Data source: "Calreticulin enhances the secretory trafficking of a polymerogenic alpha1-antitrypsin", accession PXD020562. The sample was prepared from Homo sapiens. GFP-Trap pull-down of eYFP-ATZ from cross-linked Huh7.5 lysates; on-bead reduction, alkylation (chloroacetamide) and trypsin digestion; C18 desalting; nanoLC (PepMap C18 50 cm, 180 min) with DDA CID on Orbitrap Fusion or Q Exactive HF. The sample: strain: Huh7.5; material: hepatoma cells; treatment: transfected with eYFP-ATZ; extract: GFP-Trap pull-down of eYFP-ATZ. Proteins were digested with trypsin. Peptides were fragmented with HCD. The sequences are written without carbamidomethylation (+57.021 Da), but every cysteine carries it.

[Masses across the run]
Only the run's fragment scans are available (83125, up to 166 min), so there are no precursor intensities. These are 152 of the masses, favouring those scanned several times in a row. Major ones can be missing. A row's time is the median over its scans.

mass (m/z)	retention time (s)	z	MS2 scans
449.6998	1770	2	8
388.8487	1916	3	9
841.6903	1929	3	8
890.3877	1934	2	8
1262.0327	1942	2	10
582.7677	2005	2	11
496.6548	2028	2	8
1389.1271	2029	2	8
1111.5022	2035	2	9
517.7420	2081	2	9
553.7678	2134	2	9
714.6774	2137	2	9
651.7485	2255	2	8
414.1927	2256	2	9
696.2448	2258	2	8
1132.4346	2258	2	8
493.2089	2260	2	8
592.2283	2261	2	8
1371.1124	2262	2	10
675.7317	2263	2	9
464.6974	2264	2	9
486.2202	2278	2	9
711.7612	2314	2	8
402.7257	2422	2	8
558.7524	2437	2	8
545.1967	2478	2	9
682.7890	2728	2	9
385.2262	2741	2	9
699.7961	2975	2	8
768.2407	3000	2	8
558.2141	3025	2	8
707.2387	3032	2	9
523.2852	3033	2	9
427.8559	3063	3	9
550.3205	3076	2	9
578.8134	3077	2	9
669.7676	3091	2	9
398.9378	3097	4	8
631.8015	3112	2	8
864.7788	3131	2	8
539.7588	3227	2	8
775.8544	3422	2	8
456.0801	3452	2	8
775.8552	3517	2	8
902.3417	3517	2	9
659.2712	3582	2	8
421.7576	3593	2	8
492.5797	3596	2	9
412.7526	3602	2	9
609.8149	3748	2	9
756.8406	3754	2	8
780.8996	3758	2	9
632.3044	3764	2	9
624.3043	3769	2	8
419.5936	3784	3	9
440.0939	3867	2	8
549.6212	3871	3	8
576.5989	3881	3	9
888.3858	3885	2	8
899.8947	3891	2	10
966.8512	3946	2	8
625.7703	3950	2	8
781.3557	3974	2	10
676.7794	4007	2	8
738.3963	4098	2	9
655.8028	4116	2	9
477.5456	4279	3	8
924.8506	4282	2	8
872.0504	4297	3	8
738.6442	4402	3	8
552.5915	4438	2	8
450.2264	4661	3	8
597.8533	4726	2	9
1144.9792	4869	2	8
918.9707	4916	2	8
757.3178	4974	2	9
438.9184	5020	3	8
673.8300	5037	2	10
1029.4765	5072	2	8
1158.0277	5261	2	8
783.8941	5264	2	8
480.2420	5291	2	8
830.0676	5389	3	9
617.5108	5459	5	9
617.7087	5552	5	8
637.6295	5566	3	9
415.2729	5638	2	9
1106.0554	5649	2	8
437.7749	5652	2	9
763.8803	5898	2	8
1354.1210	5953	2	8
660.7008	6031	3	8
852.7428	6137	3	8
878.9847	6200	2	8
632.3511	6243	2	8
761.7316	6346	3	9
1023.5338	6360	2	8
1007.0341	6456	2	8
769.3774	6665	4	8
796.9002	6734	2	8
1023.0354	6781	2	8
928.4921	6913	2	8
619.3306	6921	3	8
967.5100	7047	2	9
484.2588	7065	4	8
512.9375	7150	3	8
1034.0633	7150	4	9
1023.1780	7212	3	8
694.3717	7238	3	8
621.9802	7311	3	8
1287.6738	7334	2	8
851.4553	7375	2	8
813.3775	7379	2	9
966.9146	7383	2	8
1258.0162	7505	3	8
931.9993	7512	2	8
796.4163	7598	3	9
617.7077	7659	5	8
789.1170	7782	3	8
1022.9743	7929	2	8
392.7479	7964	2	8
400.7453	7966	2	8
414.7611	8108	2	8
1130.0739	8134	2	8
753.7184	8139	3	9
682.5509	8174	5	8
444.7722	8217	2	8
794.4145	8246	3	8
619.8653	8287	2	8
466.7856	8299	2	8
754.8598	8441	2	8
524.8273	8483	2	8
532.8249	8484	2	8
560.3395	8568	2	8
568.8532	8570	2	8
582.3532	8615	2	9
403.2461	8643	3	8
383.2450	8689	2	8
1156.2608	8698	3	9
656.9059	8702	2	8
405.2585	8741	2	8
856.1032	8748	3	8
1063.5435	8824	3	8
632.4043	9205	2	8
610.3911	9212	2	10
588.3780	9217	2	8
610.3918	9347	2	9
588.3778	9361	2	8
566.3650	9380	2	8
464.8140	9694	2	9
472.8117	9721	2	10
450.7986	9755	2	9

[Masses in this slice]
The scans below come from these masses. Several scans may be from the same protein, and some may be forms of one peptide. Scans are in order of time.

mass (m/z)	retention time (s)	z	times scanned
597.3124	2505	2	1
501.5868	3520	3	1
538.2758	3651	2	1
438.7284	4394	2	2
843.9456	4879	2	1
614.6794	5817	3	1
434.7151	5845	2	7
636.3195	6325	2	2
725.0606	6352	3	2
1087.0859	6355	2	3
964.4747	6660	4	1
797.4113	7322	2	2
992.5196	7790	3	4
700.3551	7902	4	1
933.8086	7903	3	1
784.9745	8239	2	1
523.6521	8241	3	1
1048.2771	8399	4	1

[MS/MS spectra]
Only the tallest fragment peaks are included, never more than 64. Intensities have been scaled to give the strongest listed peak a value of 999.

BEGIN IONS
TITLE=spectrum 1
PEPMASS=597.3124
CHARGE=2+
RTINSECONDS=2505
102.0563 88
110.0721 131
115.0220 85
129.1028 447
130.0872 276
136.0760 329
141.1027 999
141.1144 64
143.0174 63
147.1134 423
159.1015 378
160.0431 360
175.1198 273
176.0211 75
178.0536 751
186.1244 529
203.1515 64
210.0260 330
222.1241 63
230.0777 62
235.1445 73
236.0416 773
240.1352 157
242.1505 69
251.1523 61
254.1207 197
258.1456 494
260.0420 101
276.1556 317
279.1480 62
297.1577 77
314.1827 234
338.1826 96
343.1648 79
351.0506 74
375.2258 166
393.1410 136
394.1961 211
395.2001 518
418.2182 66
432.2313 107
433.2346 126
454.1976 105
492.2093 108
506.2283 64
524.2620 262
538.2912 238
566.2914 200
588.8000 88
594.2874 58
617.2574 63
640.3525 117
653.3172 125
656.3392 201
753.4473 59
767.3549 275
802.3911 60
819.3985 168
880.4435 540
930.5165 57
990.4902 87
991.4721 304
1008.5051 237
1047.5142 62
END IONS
Shortlist:
1. EQLREYVEK | probable, 95%
Fragment matches: [(258.1456, "y2-H2O+"), (129.1028, "y1-H2O+"), (147.1134, "y1+"), (136.0760, "imm(Y)"), (276.1556, "y2+"), (130.0872, "y1-NH3+"), (524.2620, "b8++"), (538.2912, "y4+"), (656.3392, "b5+"), (819.3985, "b6+"), (375.2258, "y3+"), (588.8000, "parent-NH3++"), (102.0563, "a1+"), (1047.5142, "b8+")]

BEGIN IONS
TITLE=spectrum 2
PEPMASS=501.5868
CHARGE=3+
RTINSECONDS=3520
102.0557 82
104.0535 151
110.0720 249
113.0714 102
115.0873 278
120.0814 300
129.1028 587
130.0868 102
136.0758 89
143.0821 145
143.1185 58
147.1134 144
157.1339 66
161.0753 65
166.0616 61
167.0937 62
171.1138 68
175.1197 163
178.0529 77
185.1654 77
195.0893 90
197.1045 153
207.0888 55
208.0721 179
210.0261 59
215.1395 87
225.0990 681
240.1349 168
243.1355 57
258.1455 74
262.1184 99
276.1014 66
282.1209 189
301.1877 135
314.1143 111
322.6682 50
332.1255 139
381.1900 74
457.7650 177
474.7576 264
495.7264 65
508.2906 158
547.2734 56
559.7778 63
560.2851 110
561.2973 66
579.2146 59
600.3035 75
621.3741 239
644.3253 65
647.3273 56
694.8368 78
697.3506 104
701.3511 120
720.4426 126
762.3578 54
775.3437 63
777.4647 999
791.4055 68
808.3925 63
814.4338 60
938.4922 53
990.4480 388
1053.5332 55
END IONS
Shortlist:
1. AALEKPMDLEEEK | secure, 99%
Fragment matches: [(129.1028, "y1-H2O+"), (990.4480, "y8+"), (115.0873, "a2+"), (104.0535, "imm(M)"), (143.0821, "b2+"), (147.1134, "y1+"), (130.0868, "y1-NH3+"), (102.0557, "imm(E)"), (258.1455, "y2-H2O+"), (495.7264, "y8++"), (559.7778, "y9++"), (647.3273, "y5+"), (762.3578, "y6+")]

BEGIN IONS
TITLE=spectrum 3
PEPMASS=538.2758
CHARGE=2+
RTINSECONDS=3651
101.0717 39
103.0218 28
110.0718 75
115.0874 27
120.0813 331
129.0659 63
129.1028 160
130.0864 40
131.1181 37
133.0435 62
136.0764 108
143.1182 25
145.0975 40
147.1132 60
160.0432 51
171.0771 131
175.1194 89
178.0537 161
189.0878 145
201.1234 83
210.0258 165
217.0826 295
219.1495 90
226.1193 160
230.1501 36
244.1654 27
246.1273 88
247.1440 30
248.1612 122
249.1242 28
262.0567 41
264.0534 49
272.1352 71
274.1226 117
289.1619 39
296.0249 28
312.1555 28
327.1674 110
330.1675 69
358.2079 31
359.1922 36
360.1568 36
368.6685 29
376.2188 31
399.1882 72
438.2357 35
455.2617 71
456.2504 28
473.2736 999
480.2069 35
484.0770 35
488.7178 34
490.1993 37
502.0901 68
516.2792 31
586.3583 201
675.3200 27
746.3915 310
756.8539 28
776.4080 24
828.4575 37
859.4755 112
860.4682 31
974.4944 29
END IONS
Shortlist:
1. TDICIPQTK | secure, 99%
Fragment matches: [(473.2736, "y4+"), (746.3915, "y6+"), (217.0826, "b2+"), (586.3583, "y5+"), (129.1028, "y1-H2O+"), (226.1193, "PQ internal"), (189.0878, "a2+"), (248.1612, "y2+"), (274.1226, "IC internal"), (859.4755, "y7+"), (327.1674, "PQT internal"), (246.1273, "IC-CO internal"), (455.2617, "y4-H2O+"), (330.1675, "b3+"), (133.0435, "imm(C(cam))"), (147.1132, "y1+"), (130.0864, "y1-NH3+"), (101.0717, "imm(Q)"), (490.1993, "b4+"), (359.1922, "y3-NH3+"), (230.1501, "y2-H2O+"), (358.2079, "y3-H2O+"), (376.2188, "y3+"), (974.4944, "y8+"), (456.2504, "y4-NH3+"), (312.1555, "b3-H2O+")]

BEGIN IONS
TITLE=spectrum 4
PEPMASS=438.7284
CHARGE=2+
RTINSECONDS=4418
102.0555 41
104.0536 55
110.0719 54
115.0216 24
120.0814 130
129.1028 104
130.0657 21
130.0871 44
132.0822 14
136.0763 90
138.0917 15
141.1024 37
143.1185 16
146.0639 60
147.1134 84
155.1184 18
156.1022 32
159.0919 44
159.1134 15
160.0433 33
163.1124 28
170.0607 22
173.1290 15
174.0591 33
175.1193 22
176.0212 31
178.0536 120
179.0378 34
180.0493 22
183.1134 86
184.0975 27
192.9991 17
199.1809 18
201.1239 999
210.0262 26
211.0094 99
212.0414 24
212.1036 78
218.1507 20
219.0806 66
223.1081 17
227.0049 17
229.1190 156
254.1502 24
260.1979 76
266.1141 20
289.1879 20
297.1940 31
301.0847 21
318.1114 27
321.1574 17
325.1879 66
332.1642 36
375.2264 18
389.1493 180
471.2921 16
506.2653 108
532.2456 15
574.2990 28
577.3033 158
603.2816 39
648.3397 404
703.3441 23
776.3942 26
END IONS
Shortlist:
1. LDCLDLK | probable, 85%
2. anything else | outside chance, 15%
Fragment matches: [(201.1239, "a2+"), (648.3397, "y5+"), (389.1493, "b3+"), (229.1190, "b2+"), (129.1028, "y1-H2O+"), (147.1134, "y1+"), (260.1979, "y2+"), (130.0871, "y1-NH3+"), (375.2264, "y3+")]

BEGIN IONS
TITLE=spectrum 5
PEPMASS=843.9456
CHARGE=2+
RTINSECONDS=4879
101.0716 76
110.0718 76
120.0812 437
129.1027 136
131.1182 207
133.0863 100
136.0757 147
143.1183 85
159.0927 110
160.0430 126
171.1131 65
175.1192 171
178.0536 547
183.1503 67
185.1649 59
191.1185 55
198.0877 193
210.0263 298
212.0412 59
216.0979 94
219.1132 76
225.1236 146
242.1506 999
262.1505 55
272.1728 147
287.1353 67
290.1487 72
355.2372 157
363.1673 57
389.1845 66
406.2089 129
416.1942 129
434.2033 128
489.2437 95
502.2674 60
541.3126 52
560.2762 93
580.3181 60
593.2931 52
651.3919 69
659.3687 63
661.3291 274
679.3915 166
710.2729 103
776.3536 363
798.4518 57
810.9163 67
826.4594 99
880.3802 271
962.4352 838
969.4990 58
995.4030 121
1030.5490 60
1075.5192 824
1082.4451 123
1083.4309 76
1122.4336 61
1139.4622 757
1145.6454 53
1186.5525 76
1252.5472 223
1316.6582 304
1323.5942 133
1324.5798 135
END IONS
Shortlist:
1. TIRLQLWDTAGQER | secure, 99%
Fragment matches: [(962.4352, "y8+"), (1075.5192, "y9+"), (776.3536, "y7+"), (1316.6582, "y11+"), (661.3291, "y6+"), (175.1192, "y1+"), (355.2372, "LQL internal"), (159.0927, "imm(W)"), (489.2437, "y4+"), (560.2762, "y5+"), (101.0716, "imm(Q)"), (1186.5525, "y10-NH3+"), (287.1353, "y2-NH3+"), (541.3126, "LQLW internal"), (593.2931, "y10-H2O++")]
Probable co-eluting peptide: GSAFAIGSDGLCCQSR, 2+, precursor 843.37. Ions: b3+ 216.0979, y2+ 262.1505, b4+ 363.1673, b5+ 434.2033, y5+ 710.2729, y7+ 880.3802, y8+ 995.4030, y10+ 1139.4622, y11+ 1252.5472

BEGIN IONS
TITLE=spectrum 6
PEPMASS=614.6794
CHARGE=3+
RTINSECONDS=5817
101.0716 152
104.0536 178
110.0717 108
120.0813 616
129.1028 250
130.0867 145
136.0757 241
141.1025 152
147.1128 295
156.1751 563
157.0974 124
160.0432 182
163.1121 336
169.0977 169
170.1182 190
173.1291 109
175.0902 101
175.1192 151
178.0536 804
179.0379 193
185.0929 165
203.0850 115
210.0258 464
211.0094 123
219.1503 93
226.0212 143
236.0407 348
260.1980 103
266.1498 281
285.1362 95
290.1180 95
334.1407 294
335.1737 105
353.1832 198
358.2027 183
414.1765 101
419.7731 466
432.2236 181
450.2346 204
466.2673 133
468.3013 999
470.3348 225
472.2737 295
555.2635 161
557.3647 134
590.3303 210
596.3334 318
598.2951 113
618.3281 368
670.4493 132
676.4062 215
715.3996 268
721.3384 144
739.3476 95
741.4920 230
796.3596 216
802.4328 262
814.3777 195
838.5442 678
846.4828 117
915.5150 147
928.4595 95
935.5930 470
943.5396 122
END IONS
Shortlist:
1. MASPPAPSPAPPAISPIIK | secure, 99%
Fragment matches: [(468.3013, "y9++"), (838.5442, "y8+"), (935.5930, "y9+"), (419.7731, "y8++"), (147.1128, "y1+"), (266.1498, "PPA internal"), (129.1028, "y1-H2O+"), (741.4920, "y7+"), (470.3348, "y4+"), (450.2346, "PPAPS internal"), (353.1832, "ASPP internal"), (104.0536, "imm(M)"), (555.2635, "b6+"), (130.0867, "y1-NH3+"), (721.3384, "b8-H2O+"), (557.3647, "y5+"), (466.2673, "PPAIS internal"), (670.4493, "y6+"), (203.0850, "b2+"), (260.1980, "y2+"), (175.0902, "a2+"), (739.3476, "b8+"), (290.1180, "b3+")]

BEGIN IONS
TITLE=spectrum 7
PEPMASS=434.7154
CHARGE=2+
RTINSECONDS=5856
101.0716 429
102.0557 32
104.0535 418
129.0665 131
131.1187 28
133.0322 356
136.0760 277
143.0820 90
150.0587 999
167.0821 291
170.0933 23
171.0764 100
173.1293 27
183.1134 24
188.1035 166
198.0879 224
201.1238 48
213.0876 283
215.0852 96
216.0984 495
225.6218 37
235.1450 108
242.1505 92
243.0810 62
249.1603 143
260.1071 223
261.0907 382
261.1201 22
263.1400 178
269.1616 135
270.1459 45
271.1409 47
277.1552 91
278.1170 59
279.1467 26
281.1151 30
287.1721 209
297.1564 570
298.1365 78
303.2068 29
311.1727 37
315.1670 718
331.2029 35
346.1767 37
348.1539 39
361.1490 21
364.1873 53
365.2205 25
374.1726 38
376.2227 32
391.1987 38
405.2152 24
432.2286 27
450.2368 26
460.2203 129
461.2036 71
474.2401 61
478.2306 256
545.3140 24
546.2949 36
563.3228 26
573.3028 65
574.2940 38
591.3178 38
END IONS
Shortlist:
1. YNLSSER | uncertain, 55%
2. anything else | uncertain, 45%
Fragment matches: [(261.0907, "b2-NH3+"), (136.0760, "imm(Y)"), (478.2306, "b4+"), (260.1071, "b2-H2O+"), (460.2203, "b4-H2O+"), (461.2036, "b4-NH3+"), (573.3028, "y5-H2O+"), (278.1170, "b2+"), (374.1726, "b3-NH3+"), (391.1987, "b3+"), (574.2940, "y5-NH3+"), (591.3178, "y5+"), (102.0557, "imm(E)"), (450.2368, "a4+")]

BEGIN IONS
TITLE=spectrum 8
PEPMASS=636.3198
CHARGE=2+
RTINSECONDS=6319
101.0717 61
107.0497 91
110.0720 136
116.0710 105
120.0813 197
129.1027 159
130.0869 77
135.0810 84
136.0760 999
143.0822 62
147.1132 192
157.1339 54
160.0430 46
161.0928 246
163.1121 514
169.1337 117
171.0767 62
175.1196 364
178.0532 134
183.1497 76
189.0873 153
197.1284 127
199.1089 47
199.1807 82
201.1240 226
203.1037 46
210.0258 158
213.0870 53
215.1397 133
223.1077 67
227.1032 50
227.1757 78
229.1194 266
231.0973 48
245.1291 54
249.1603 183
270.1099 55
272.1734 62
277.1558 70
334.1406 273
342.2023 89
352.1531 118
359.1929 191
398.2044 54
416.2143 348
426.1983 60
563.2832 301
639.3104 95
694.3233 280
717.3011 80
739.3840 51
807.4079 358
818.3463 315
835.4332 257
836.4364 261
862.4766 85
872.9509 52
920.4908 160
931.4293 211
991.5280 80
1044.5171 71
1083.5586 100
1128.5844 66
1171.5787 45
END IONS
Shortlist:
1. TSYIIMFGPDK | secure, 99%
Fragment matches: [(136.0760, "imm(Y)"), (807.4079, "y7+"), (416.2143, "y4+"), (563.2832, "y5+"), (694.3233, "y6+"), (334.1406, "b3-H2O+"), (161.0928, "a2+"), (120.0813, "imm(F)"), (147.1132, "y1+"), (359.1929, "y3+"), (249.1603, "YI-CO internal"), (920.4908, "y8+"), (129.1027, "y1-H2O+"), (189.0873, "b2+"), (352.1531, "b3+"), (1083.5586, "y9+"), (199.1807, "II-CO internal"), (227.1757, "II internal"), (130.0869, "y1-NH3+"), (277.1558, "YI internal"), (171.0767, "b2-H2O+"), (270.1099, "GPD internal"), (398.2044, "y4-H2O+"), (213.0870, "PD internal")]

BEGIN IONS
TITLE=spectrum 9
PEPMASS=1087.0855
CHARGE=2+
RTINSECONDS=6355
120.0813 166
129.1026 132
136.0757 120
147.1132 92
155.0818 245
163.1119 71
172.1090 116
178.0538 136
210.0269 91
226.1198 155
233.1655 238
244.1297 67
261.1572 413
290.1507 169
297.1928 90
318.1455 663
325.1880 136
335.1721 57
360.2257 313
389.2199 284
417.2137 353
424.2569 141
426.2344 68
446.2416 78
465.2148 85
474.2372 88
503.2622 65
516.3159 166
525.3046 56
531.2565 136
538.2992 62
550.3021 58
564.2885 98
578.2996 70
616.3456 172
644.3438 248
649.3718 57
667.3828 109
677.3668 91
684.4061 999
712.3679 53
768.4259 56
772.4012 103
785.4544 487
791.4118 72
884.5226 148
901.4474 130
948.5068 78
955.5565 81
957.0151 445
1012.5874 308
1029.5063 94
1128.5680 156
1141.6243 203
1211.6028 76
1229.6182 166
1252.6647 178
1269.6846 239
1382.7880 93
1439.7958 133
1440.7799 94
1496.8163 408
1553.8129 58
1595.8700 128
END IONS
Shortlist:
1. FLPGYVGGIQEGAVTPAGVVNK | secure, 99%
Fragment matches: [(684.4061, "y7+"), (318.1455, "PGY internal"), (785.4544, "y8+"), (957.0151, "y20++"), (261.1572, "b2+"), (1496.8163, "y16+"), (417.2137, "PGYV internal"), (360.2257, "y3+"), (1012.5874, "y11+"), (155.0818, "PG internal"), (1269.6846, "y13+"), (233.1655, "a2+"), (1141.6243, "y12+"), (1252.6647, "y13-NH3+"), (516.3159, "y5+"), (120.0813, "imm(F)"), (226.1198, "PAG internal"), (884.5226, "y9+"), (424.2569, "PAGVV internal"), (531.2565, "PGYVGG internal"), (325.1880, "PAGV internal"), (1439.7958, "y15+"), (129.1026, "y1-H2O+"), (1595.8700, "y17+"), (136.0757, "imm(Y)"), (667.3828, "y7-NH3+"), (147.1132, "y1+"), (677.3668, "b6+"), (474.2372, "PGYVG internal"), (955.5565, "y10+"), (948.5068, "y20-NH3++"), (791.4118, "b8+"), (578.2996, "b5+"), (244.1297, "y2-NH3+"), (538.2992, "PAGVVN internal"), (550.3021, "a5+"), (649.3718, "a6+"), (768.4259, "y8-NH3+")]

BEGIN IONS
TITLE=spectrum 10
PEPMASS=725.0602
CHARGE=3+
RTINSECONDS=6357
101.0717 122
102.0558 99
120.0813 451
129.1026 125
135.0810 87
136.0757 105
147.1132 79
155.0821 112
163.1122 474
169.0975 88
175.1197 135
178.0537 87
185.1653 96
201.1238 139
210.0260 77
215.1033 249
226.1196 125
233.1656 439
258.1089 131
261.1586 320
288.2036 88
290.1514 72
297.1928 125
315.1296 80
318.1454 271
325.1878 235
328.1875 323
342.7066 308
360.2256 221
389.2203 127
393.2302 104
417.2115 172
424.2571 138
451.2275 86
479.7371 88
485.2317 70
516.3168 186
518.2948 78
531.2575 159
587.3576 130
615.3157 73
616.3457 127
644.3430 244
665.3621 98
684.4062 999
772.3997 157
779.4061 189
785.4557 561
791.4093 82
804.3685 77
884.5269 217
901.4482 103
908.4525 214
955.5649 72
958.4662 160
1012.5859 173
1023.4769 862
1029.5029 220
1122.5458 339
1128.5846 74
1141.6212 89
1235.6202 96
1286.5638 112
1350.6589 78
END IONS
The same neutral mass as scan 9, at another charge and at about the same time. Shared peaks include that scan's y3+, y5+, y7+, y8+, y9+, y10+, y11+ and y12+.
Shortlist:
1. FLPGYVGGIQEGAVTPAGVVNK | secure, 99%
Fragment matches: [(684.4062, "y7+"), (785.4557, "y8+"), (120.0813, "imm(F)"), (233.1656, "a2+"), (261.1586, "b2+"), (342.7066, "y7++"), (318.1454, "PGY internal"), (325.1878, "PAGV internal"), (360.2256, "y3+"), (884.5269, "y9+"), (516.3168, "y5+"), (1012.5859, "y11+"), (417.2115, "PGYV internal"), (531.2575, "PGYVGG internal"), (424.2571, "PAGVV internal"), (258.1089, "EGA internal"), (587.3576, "y6+"), (129.1026, "y1-H2O+"), (226.1196, "PAG internal"), (101.0717, "imm(Q)"), (136.0757, "imm(Y)"), (393.2302, "y8++"), (102.0558, "imm(E)"), (1141.6212, "y12+"), (791.4093, "b8+"), (315.1296, "QEG internal"), (147.1132, "y1+"), (955.5649, "y10+")]

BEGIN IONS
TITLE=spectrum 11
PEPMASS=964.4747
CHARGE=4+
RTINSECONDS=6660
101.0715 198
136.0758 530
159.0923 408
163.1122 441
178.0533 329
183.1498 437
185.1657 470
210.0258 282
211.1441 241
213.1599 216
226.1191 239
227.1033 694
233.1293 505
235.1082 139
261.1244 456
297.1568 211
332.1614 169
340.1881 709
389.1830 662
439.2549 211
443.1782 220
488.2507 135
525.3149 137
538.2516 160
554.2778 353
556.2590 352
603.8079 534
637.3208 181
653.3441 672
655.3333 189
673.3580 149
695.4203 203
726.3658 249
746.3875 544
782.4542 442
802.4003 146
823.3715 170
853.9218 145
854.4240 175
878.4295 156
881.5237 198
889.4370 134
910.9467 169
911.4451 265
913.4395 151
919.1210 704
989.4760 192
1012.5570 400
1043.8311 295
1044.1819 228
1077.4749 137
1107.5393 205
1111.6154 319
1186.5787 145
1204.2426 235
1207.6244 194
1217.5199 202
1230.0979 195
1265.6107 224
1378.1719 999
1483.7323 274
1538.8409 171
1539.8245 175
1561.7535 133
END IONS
Shortlist:
1. DTPELVAYPLPQASSSYMHGGNPSGSVVMVSGLHQLK picked at isotope +1 | favoured, 80%
2. DTPELVAYPLPQ(+0.98)ASSSYMHGGNPSGSVVMVSGLHQLK | outside chance, 5%
3. anything else | outside chance, 15%
Deamidation and a 13C precursor both add about 1 Da.
Fragment matches for the first candidate: [(1378.1719, "y27++"), (340.1881, "PEL internal"), (919.1210, "y27+++"), (136.0758, "imm(Y)"), (782.4542, "y7+"), (1012.5570, "y9+"), (556.2590, "b5+"), (726.3658, "b7+"), (1265.6107, "y25++"), (443.1782, "b4+"), (297.1568, "PQA internal"), (439.2549, "PELV internal"), (695.4203, "y6+"), (101.0715, "imm(Q)"), (881.5237, "y8+"), (1230.0979, "y24++"), (655.3333, "b6+"), (637.3208, "b6-H2O+"), (1538.8409, "y15+"), (332.1614, "AYP internal"), (538.2516, "b5-H2O+"), (673.3580, "PELVAY internal"), (1186.5787, "y23++"), (525.3149, "y4+"), (889.4370, "b8+")]

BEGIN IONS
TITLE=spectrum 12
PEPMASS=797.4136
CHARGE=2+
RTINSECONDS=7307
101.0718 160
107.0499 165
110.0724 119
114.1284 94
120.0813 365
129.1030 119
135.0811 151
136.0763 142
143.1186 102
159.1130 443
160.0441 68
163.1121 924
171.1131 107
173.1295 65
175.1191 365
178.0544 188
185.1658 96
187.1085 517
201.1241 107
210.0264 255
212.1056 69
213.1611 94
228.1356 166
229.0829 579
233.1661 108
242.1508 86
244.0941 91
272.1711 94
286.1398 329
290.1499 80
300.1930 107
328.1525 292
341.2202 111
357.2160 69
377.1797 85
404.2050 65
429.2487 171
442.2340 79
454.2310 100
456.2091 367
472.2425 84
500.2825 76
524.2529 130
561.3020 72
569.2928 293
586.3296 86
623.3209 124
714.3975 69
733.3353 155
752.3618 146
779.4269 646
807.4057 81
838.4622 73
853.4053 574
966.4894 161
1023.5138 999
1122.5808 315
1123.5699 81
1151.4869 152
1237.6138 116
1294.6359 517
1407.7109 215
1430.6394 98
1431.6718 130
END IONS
Shortlist:
1. SVLGDVGITEVFSDR | probable, 90%
Fragment matches: [(1023.5138, "y9+"), (853.4053, "y7+"), (1294.6359, "y12+"), (187.1085, "b2+"), (159.1130, "a2+"), (120.0813, "imm(F)"), (175.1191, "y1+"), (286.1398, "LGD internal"), (1122.5808, "y10+"), (1407.7109, "y13+"), (966.4894, "y8+"), (752.3618, "y6+"), (524.2529, "y4+"), (623.3209, "y5+"), (1237.6138, "y11+"), (171.1131, "LG internal"), (300.1930, "b3+"), (143.1186, "LG-CO internal"), (454.2310, "b5-H2O+"), (185.1658, "VL-CO internal"), (213.1611, "VL internal"), (377.1797, "y3+"), (472.2425, "b5+"), (290.1499, "y2+"), (357.2160, "b4+")]

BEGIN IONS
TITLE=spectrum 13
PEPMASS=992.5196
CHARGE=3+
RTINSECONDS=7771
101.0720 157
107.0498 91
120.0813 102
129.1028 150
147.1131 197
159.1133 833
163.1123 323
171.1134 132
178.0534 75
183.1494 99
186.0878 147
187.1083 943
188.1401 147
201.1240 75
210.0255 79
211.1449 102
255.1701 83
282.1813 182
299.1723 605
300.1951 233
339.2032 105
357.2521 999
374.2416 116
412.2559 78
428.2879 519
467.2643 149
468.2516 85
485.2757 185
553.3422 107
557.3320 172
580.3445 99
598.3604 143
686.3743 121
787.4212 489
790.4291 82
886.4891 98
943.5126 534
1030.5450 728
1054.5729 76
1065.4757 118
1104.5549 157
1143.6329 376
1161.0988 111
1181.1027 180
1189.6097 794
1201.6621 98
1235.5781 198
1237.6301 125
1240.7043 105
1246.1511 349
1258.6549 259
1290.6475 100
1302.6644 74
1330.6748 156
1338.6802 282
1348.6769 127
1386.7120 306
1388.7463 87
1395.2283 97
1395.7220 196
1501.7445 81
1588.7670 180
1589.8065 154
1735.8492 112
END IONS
Shortlist:
1. SVLGDVGITEVFSDRADLSGITKEQ(+0.98)PLK | uncertain, 40%
2. anything else | uncertain, 60%
Fragment matches: [(357.2521, "y3+"), (187.1083, "b2+"), (159.1133, "a2+"), (1386.7120, "y26-NH3++"), (1338.6802, "y25++"), (300.1951, "b3+"), (147.1131, "y1+"), (1395.7220, "y26++ iso1"), (282.1813, "b3-H2O+"), (1181.1027, "b23++"), (129.1028, "y1-H2O+"), (339.2032, "b4-H2O+"), (120.0813, "imm(F)"), (1395.2283, "y26++")]

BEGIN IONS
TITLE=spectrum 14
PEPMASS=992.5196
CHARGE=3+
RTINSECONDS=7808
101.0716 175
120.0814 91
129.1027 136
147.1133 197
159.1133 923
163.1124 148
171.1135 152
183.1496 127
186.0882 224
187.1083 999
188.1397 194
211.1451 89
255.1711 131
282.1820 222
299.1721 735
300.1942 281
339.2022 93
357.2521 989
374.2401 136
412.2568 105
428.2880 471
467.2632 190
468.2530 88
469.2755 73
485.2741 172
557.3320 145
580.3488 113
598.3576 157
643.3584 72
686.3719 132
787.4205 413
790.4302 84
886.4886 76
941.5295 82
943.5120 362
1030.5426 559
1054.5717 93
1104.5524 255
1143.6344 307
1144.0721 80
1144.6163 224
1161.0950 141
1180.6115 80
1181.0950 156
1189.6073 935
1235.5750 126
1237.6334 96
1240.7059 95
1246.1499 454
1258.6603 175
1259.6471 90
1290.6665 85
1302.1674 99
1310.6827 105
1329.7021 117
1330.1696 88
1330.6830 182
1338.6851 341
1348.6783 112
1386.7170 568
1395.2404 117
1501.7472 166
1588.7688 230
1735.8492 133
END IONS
Shortlist:
1. SVLGDVGITEVFSDRADLSGITKEQ(+0.98)PLK | uncertain, 40%
2. anything else | uncertain, 60%
Fragment matches: [(187.1083, "b2+"), (357.2521, "y3+"), (159.1133, "a2+"), (1386.7170, "y26-NH3++"), (1338.6851, "y25++"), (300.1942, "b3+"), (282.1820, "b3-H2O+"), (147.1133, "y1+"), (1181.0950, "b23++"), (129.1027, "y1-H2O+"), (1395.2404, "y26++"), (1329.7021, "y12+"), (339.2022, "b4-H2O+"), (120.0814, "imm(F)"), (1330.1696, "y25-NH3++")]

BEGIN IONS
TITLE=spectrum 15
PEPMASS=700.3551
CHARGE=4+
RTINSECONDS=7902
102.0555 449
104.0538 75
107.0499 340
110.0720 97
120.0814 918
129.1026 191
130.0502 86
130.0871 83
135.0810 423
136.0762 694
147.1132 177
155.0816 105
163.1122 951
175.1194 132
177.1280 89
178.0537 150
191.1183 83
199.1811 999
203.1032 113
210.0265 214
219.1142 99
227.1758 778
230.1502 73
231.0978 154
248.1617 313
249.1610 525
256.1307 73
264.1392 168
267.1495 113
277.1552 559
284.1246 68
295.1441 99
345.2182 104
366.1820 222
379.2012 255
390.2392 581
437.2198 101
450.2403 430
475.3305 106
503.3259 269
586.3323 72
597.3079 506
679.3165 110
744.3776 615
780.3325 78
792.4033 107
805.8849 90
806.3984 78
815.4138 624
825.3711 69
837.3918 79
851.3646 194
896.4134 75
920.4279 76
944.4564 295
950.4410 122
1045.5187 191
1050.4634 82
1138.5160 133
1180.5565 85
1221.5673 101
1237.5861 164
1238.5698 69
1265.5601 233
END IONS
Shortlist:
1. ILYLINQGEHLGTTEATEAFFAMTK | secure, 99%
Fragment matches: [(199.1811, "a2+"), (120.0814, "imm(F)"), (227.1758, "b2+"), (136.0762, "imm(Y)"), (815.4138, "y7+"), (744.3776, "y6+"), (390.2392, "b3+"), (277.1552, "LY internal"), (249.1610, "LY-CO internal"), (597.3079, "y5+"), (102.0555, "imm(E)"), (450.2403, "y4+"), (248.1617, "y2+"), (944.4564, "y8+"), (503.3259, "b4+"), (379.2012, "y3+"), (366.1820, "AFF internal"), (129.1026, "y1-H2O+"), (147.1132, "y1+"), (231.0978, "TE internal"), (203.1032, "TT internal"), (267.1495, "FF-CO internal"), (475.3305, "a4+"), (437.2198, "AFFA internal"), (219.1142, "AF internal"), (295.1441, "FF internal"), (110.0720, "imm(H)"), (130.0871, "y1-NH3+"), (191.1183, "AF-CO internal"), (104.0538, "imm(M)"), (230.1502, "y2-H2O+")]

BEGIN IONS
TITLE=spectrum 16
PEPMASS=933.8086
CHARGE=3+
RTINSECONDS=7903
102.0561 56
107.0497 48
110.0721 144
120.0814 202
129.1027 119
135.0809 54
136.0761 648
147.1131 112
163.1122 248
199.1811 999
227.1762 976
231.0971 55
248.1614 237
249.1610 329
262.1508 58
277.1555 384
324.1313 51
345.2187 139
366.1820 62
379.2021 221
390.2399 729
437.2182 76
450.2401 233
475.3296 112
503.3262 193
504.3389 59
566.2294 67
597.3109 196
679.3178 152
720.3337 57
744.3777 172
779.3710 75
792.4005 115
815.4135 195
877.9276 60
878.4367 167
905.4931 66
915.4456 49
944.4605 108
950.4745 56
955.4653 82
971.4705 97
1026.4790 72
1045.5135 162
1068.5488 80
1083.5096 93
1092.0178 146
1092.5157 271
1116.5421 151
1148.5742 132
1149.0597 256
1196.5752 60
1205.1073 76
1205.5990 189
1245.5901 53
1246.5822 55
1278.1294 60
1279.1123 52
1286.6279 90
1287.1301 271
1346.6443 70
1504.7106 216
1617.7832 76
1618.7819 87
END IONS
Shortlist:
1. ILYLINQGEHLGTTEATEAFFAMTK picked at isotope +1 | probable, 85%
2. anything else | outside chance, 15%
Fragment matches: [(199.1811, "a2+"), (227.1762, "b2+"), (390.2399, "b3+"), (136.0761, "imm(Y)"), (277.1555, "LY internal"), (249.1610, "LY-CO internal"), (1092.5157, "y20++ iso1"), (1287.1301, "y23++ iso1"), (248.1614, "y2+"), (450.2401, "y4+"), (379.2021, "y3+"), (1504.7106, "y14+"), (120.0814, "imm(F)"), (597.3109, "y5+"), (815.4135, "y7+"), (503.3262, "b4+"), (1205.5990, "y22++ iso1"), (744.3777, "y6+"), (878.4367, "y16++ iso1"), (1045.5135, "y9+"), (1116.5421, "y10+"), (1092.0178, "y20++"), (110.0721, "imm(H)"), (129.1027, "y1-H2O+"), (147.1131, "y1+"), (475.3296, "a4+"), (944.4605, "y8+"), (1083.5096, "y20-NH3++"), (1286.6279, "y23++"), (1618.7819, "y15+ iso1"), (437.2182, "GEHL internal"), (1617.7832, "y15+"), (1205.1073, "y22++"), (1026.4790, "y19-NH3++"), (1346.6443, "y12+"), (366.1820, "AFF internal"), (1196.5752, "y22-NH3++"), (1278.1294, "y23-NH3++"), (877.9276, "y16++"), (102.0561, "imm(E)"), (231.0971, "TE internal"), (1245.5901, "y11+"), (324.1313, "GEH internal")]

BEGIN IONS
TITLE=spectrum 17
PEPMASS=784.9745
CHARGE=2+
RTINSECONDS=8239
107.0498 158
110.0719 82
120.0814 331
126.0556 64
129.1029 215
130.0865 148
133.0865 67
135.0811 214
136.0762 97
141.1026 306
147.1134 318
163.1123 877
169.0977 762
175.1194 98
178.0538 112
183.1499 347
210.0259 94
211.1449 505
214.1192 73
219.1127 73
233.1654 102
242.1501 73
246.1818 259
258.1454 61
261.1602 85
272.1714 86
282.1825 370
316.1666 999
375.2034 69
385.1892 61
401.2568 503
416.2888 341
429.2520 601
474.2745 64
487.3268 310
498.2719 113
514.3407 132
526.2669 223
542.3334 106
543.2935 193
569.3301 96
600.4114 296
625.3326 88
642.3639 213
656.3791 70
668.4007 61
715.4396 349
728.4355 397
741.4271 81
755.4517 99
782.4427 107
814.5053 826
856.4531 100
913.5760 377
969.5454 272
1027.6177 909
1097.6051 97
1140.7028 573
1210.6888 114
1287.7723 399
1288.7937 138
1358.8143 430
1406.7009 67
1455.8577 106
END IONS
Shortlist:
1. IPAFLNVVDIAGLVK | secure, 99%
Fragment matches: [(316.1666, "PAF internal"), (1027.6177, "y10+"), (814.5053, "y8+"), (169.0977, "PA internal"), (429.2520, "b4+"), (1140.7028, "y11+"), (211.1449, "b2+"), (401.2568, "a4+"), (1358.8143, "y13+"), (1287.7723, "y12+"), (728.4355, "y14++"), (913.5760, "y9+"), (282.1825, "b3+"), (715.4396, "y7+"), (183.1499, "a2+"), (416.2888, "y4+"), (120.0814, "imm(F)"), (147.1134, "y1+"), (487.3268, "y5+"), (141.1026, "PA-CO internal"), (600.4114, "y6+"), (969.5454, "b9+"), (246.1818, "y2+"), (129.1029, "y1-H2O+"), (642.3639, "PAFLNV internal"), (543.2935, "PAFLN internal"), (130.0865, "y1-NH3+"), (514.3407, "a5+"), (1210.6888, "b12+"), (542.3334, "b5+"), (1455.8577, "y14+"), (233.1654, "FL-CO internal"), (755.4517, "b7+"), (261.1602, "FL internal"), (214.1192, "NV internal"), (219.1127, "AF internal"), (242.1501, "IAG internal"), (656.3791, "b6+"), (375.2034, "FLN internal"), (474.2745, "FLNV internal")]

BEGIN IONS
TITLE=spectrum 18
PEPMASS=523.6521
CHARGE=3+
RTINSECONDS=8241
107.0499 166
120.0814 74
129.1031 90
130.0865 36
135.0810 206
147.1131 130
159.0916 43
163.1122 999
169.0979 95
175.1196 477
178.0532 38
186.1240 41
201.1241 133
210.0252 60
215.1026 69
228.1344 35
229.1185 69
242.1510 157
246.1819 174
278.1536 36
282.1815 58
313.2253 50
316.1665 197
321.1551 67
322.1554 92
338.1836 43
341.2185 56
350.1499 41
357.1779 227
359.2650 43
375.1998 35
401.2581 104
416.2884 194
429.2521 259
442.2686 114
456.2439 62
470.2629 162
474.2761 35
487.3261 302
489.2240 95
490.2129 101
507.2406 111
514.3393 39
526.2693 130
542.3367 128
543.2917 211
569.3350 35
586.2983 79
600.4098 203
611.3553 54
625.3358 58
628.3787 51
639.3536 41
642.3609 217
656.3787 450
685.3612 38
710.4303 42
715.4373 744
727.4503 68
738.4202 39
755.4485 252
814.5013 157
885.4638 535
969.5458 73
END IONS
The same neutral mass as scan 17, in a different charge state and at about the same time. Recurring here: that scan's b9+, y1+, y2+, y4+, y5+, y6+, y7+ and y8+.
Shortlist:
1. IPAFLNVVDIAGLVK | secure, 99%
Fragment matches: [(715.4373, "y7+"), (656.3787, "b6+"), (487.3261, "y5+"), (429.2521, "b4+"), (755.4485, "b7+"), (357.1779, "DIAG internal"), (642.3609, "PAFLNV internal"), (543.2917, "PAFLN internal"), (600.4098, "y6+"), (316.1665, "PAF internal"), (416.2884, "y4+"), (246.1819, "y2+"), (814.5013, "y8+"), (242.1510, "IAG internal"), (147.1131, "y1+"), (542.3367, "b5+"), (401.2581, "a4+"), (129.1031, "y1-H2O+"), (120.0814, "imm(F)"), (969.5458, "b9+"), (727.4503, "a7+"), (282.1815, "b3+"), (341.2185, "AGLV internal"), (359.2650, "y3+"), (639.3536, "b6-NH3+"), (738.4202, "b7-NH3+"), (514.3393, "a5+"), (130.0865, "y1-NH3+"), (474.2761, "FLNV internal")]

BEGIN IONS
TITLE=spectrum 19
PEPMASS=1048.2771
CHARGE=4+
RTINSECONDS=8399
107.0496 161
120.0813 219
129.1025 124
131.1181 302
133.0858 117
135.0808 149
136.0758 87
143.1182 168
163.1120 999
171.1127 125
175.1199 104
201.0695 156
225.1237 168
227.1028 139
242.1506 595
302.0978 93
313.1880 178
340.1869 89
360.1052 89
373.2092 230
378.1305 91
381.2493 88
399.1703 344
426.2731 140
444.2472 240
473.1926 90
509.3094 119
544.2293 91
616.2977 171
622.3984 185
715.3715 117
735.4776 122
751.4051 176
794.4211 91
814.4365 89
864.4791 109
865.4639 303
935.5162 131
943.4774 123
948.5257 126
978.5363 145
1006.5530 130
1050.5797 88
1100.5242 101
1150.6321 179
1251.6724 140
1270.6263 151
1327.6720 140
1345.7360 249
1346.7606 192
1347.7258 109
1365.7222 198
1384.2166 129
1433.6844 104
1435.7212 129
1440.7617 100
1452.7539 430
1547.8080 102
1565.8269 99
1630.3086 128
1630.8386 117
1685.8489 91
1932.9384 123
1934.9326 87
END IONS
Shortlist:
1. LQADDFLQDYTLLIN(+0.98)ILHSEDLGKDVEFEVVGDAPEK | favoured, 70%
2. LQADDFLQDYTLLINILHSEDLGKDVEFEVVGDAPEK picked at isotope +1 | outside chance, 10%
3. anything else | outside chance, 20%
Deamidation and a 13C precursor both add about 1 Da.
Fragment matches for the first candidate: [(242.1506, "b2+"), (444.2472, "y4+"), (373.2092, "y3+"), (120.0813, "imm(F)"), (313.1880, "b3+"), (616.2977, "y6+"), (225.1237, "b2-NH3+"), (1327.6720, "y24++"), (1384.2166, "y25++"), (1630.3086, "y29++"), (129.1025, "y1-H2O+"), (943.4774, "y9+"), (715.3715, "y7+"), (1433.6844, "y13+"), (1100.5242, "y20++"), (1440.7617, "y26++"), (302.0978, "ADD internal"), (1685.8489, "y30-NH3++"), (378.1305, "DDF internal"), (814.4365, "y8+"), (136.0758, "imm(Y)")]

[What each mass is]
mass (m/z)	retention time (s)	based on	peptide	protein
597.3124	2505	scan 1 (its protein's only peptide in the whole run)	EQLREYVEK	SYMPK (rests on one peptide)
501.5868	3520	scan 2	AALEKPMDLEEEK	CLGN
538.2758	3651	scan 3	TDICIPQTK	CLGN
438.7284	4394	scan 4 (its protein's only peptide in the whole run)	LDCLDLK	PPP1R37 (rests on one peptide)
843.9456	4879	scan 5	TIRLQLWDTAGQER	a variant or close relative of RAB6A
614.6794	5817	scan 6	MASPPAPSPAPPAISPIIK	CDC42EP1
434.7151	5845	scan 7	YNLSSER (uncertain)	LRP2, if the peptide is right
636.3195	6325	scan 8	TSYIIMFGPDK	CLGN
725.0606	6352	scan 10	FLPGYVGGIQEGAVTPAGVVNK	DHCR7
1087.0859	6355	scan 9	FLPGYVGGIQEGAVTPAGVVNK	DHCR7
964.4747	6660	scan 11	DTPELVAYPLPQASSSYMHGGNPSGSVVMVSGLHQLK picked at isotope +1 (uncertain)	HNRNPLL
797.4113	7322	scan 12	SVLGDVGITEVFSDR	SERPINA1 of Bos taurus, a contaminant
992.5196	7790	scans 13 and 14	SVLGDVGITEVFSDRADLSGITKEQ(+0.98)PLK (only a guess)	SERPINA1 of Bos taurus, a contaminant, if the peptide is right
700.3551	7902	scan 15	ILYLINQGEHLGTTEATEAFFAMTK	COPG1
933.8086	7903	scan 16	ILYLINQGEHLGTTEATEAFFAMTK picked at isotope +1	COPG1
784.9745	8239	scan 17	IPAFLNVVDIAGLVK	OLA1
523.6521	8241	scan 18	IPAFLNVVDIAGLVK	OLA1
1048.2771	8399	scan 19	LQADDFLQDYTLLIN(+0.98)ILHSEDLGKDVEFEVVGDAPEK (uncertain)	UBA2, if the peptide is right

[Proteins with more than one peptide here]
- Scans 2, 3 and 8: 3 peptides of Calmegin (CLGN, O14967). These scans cover residues 174-184, 508-516 and 528-540 of its 610 residues.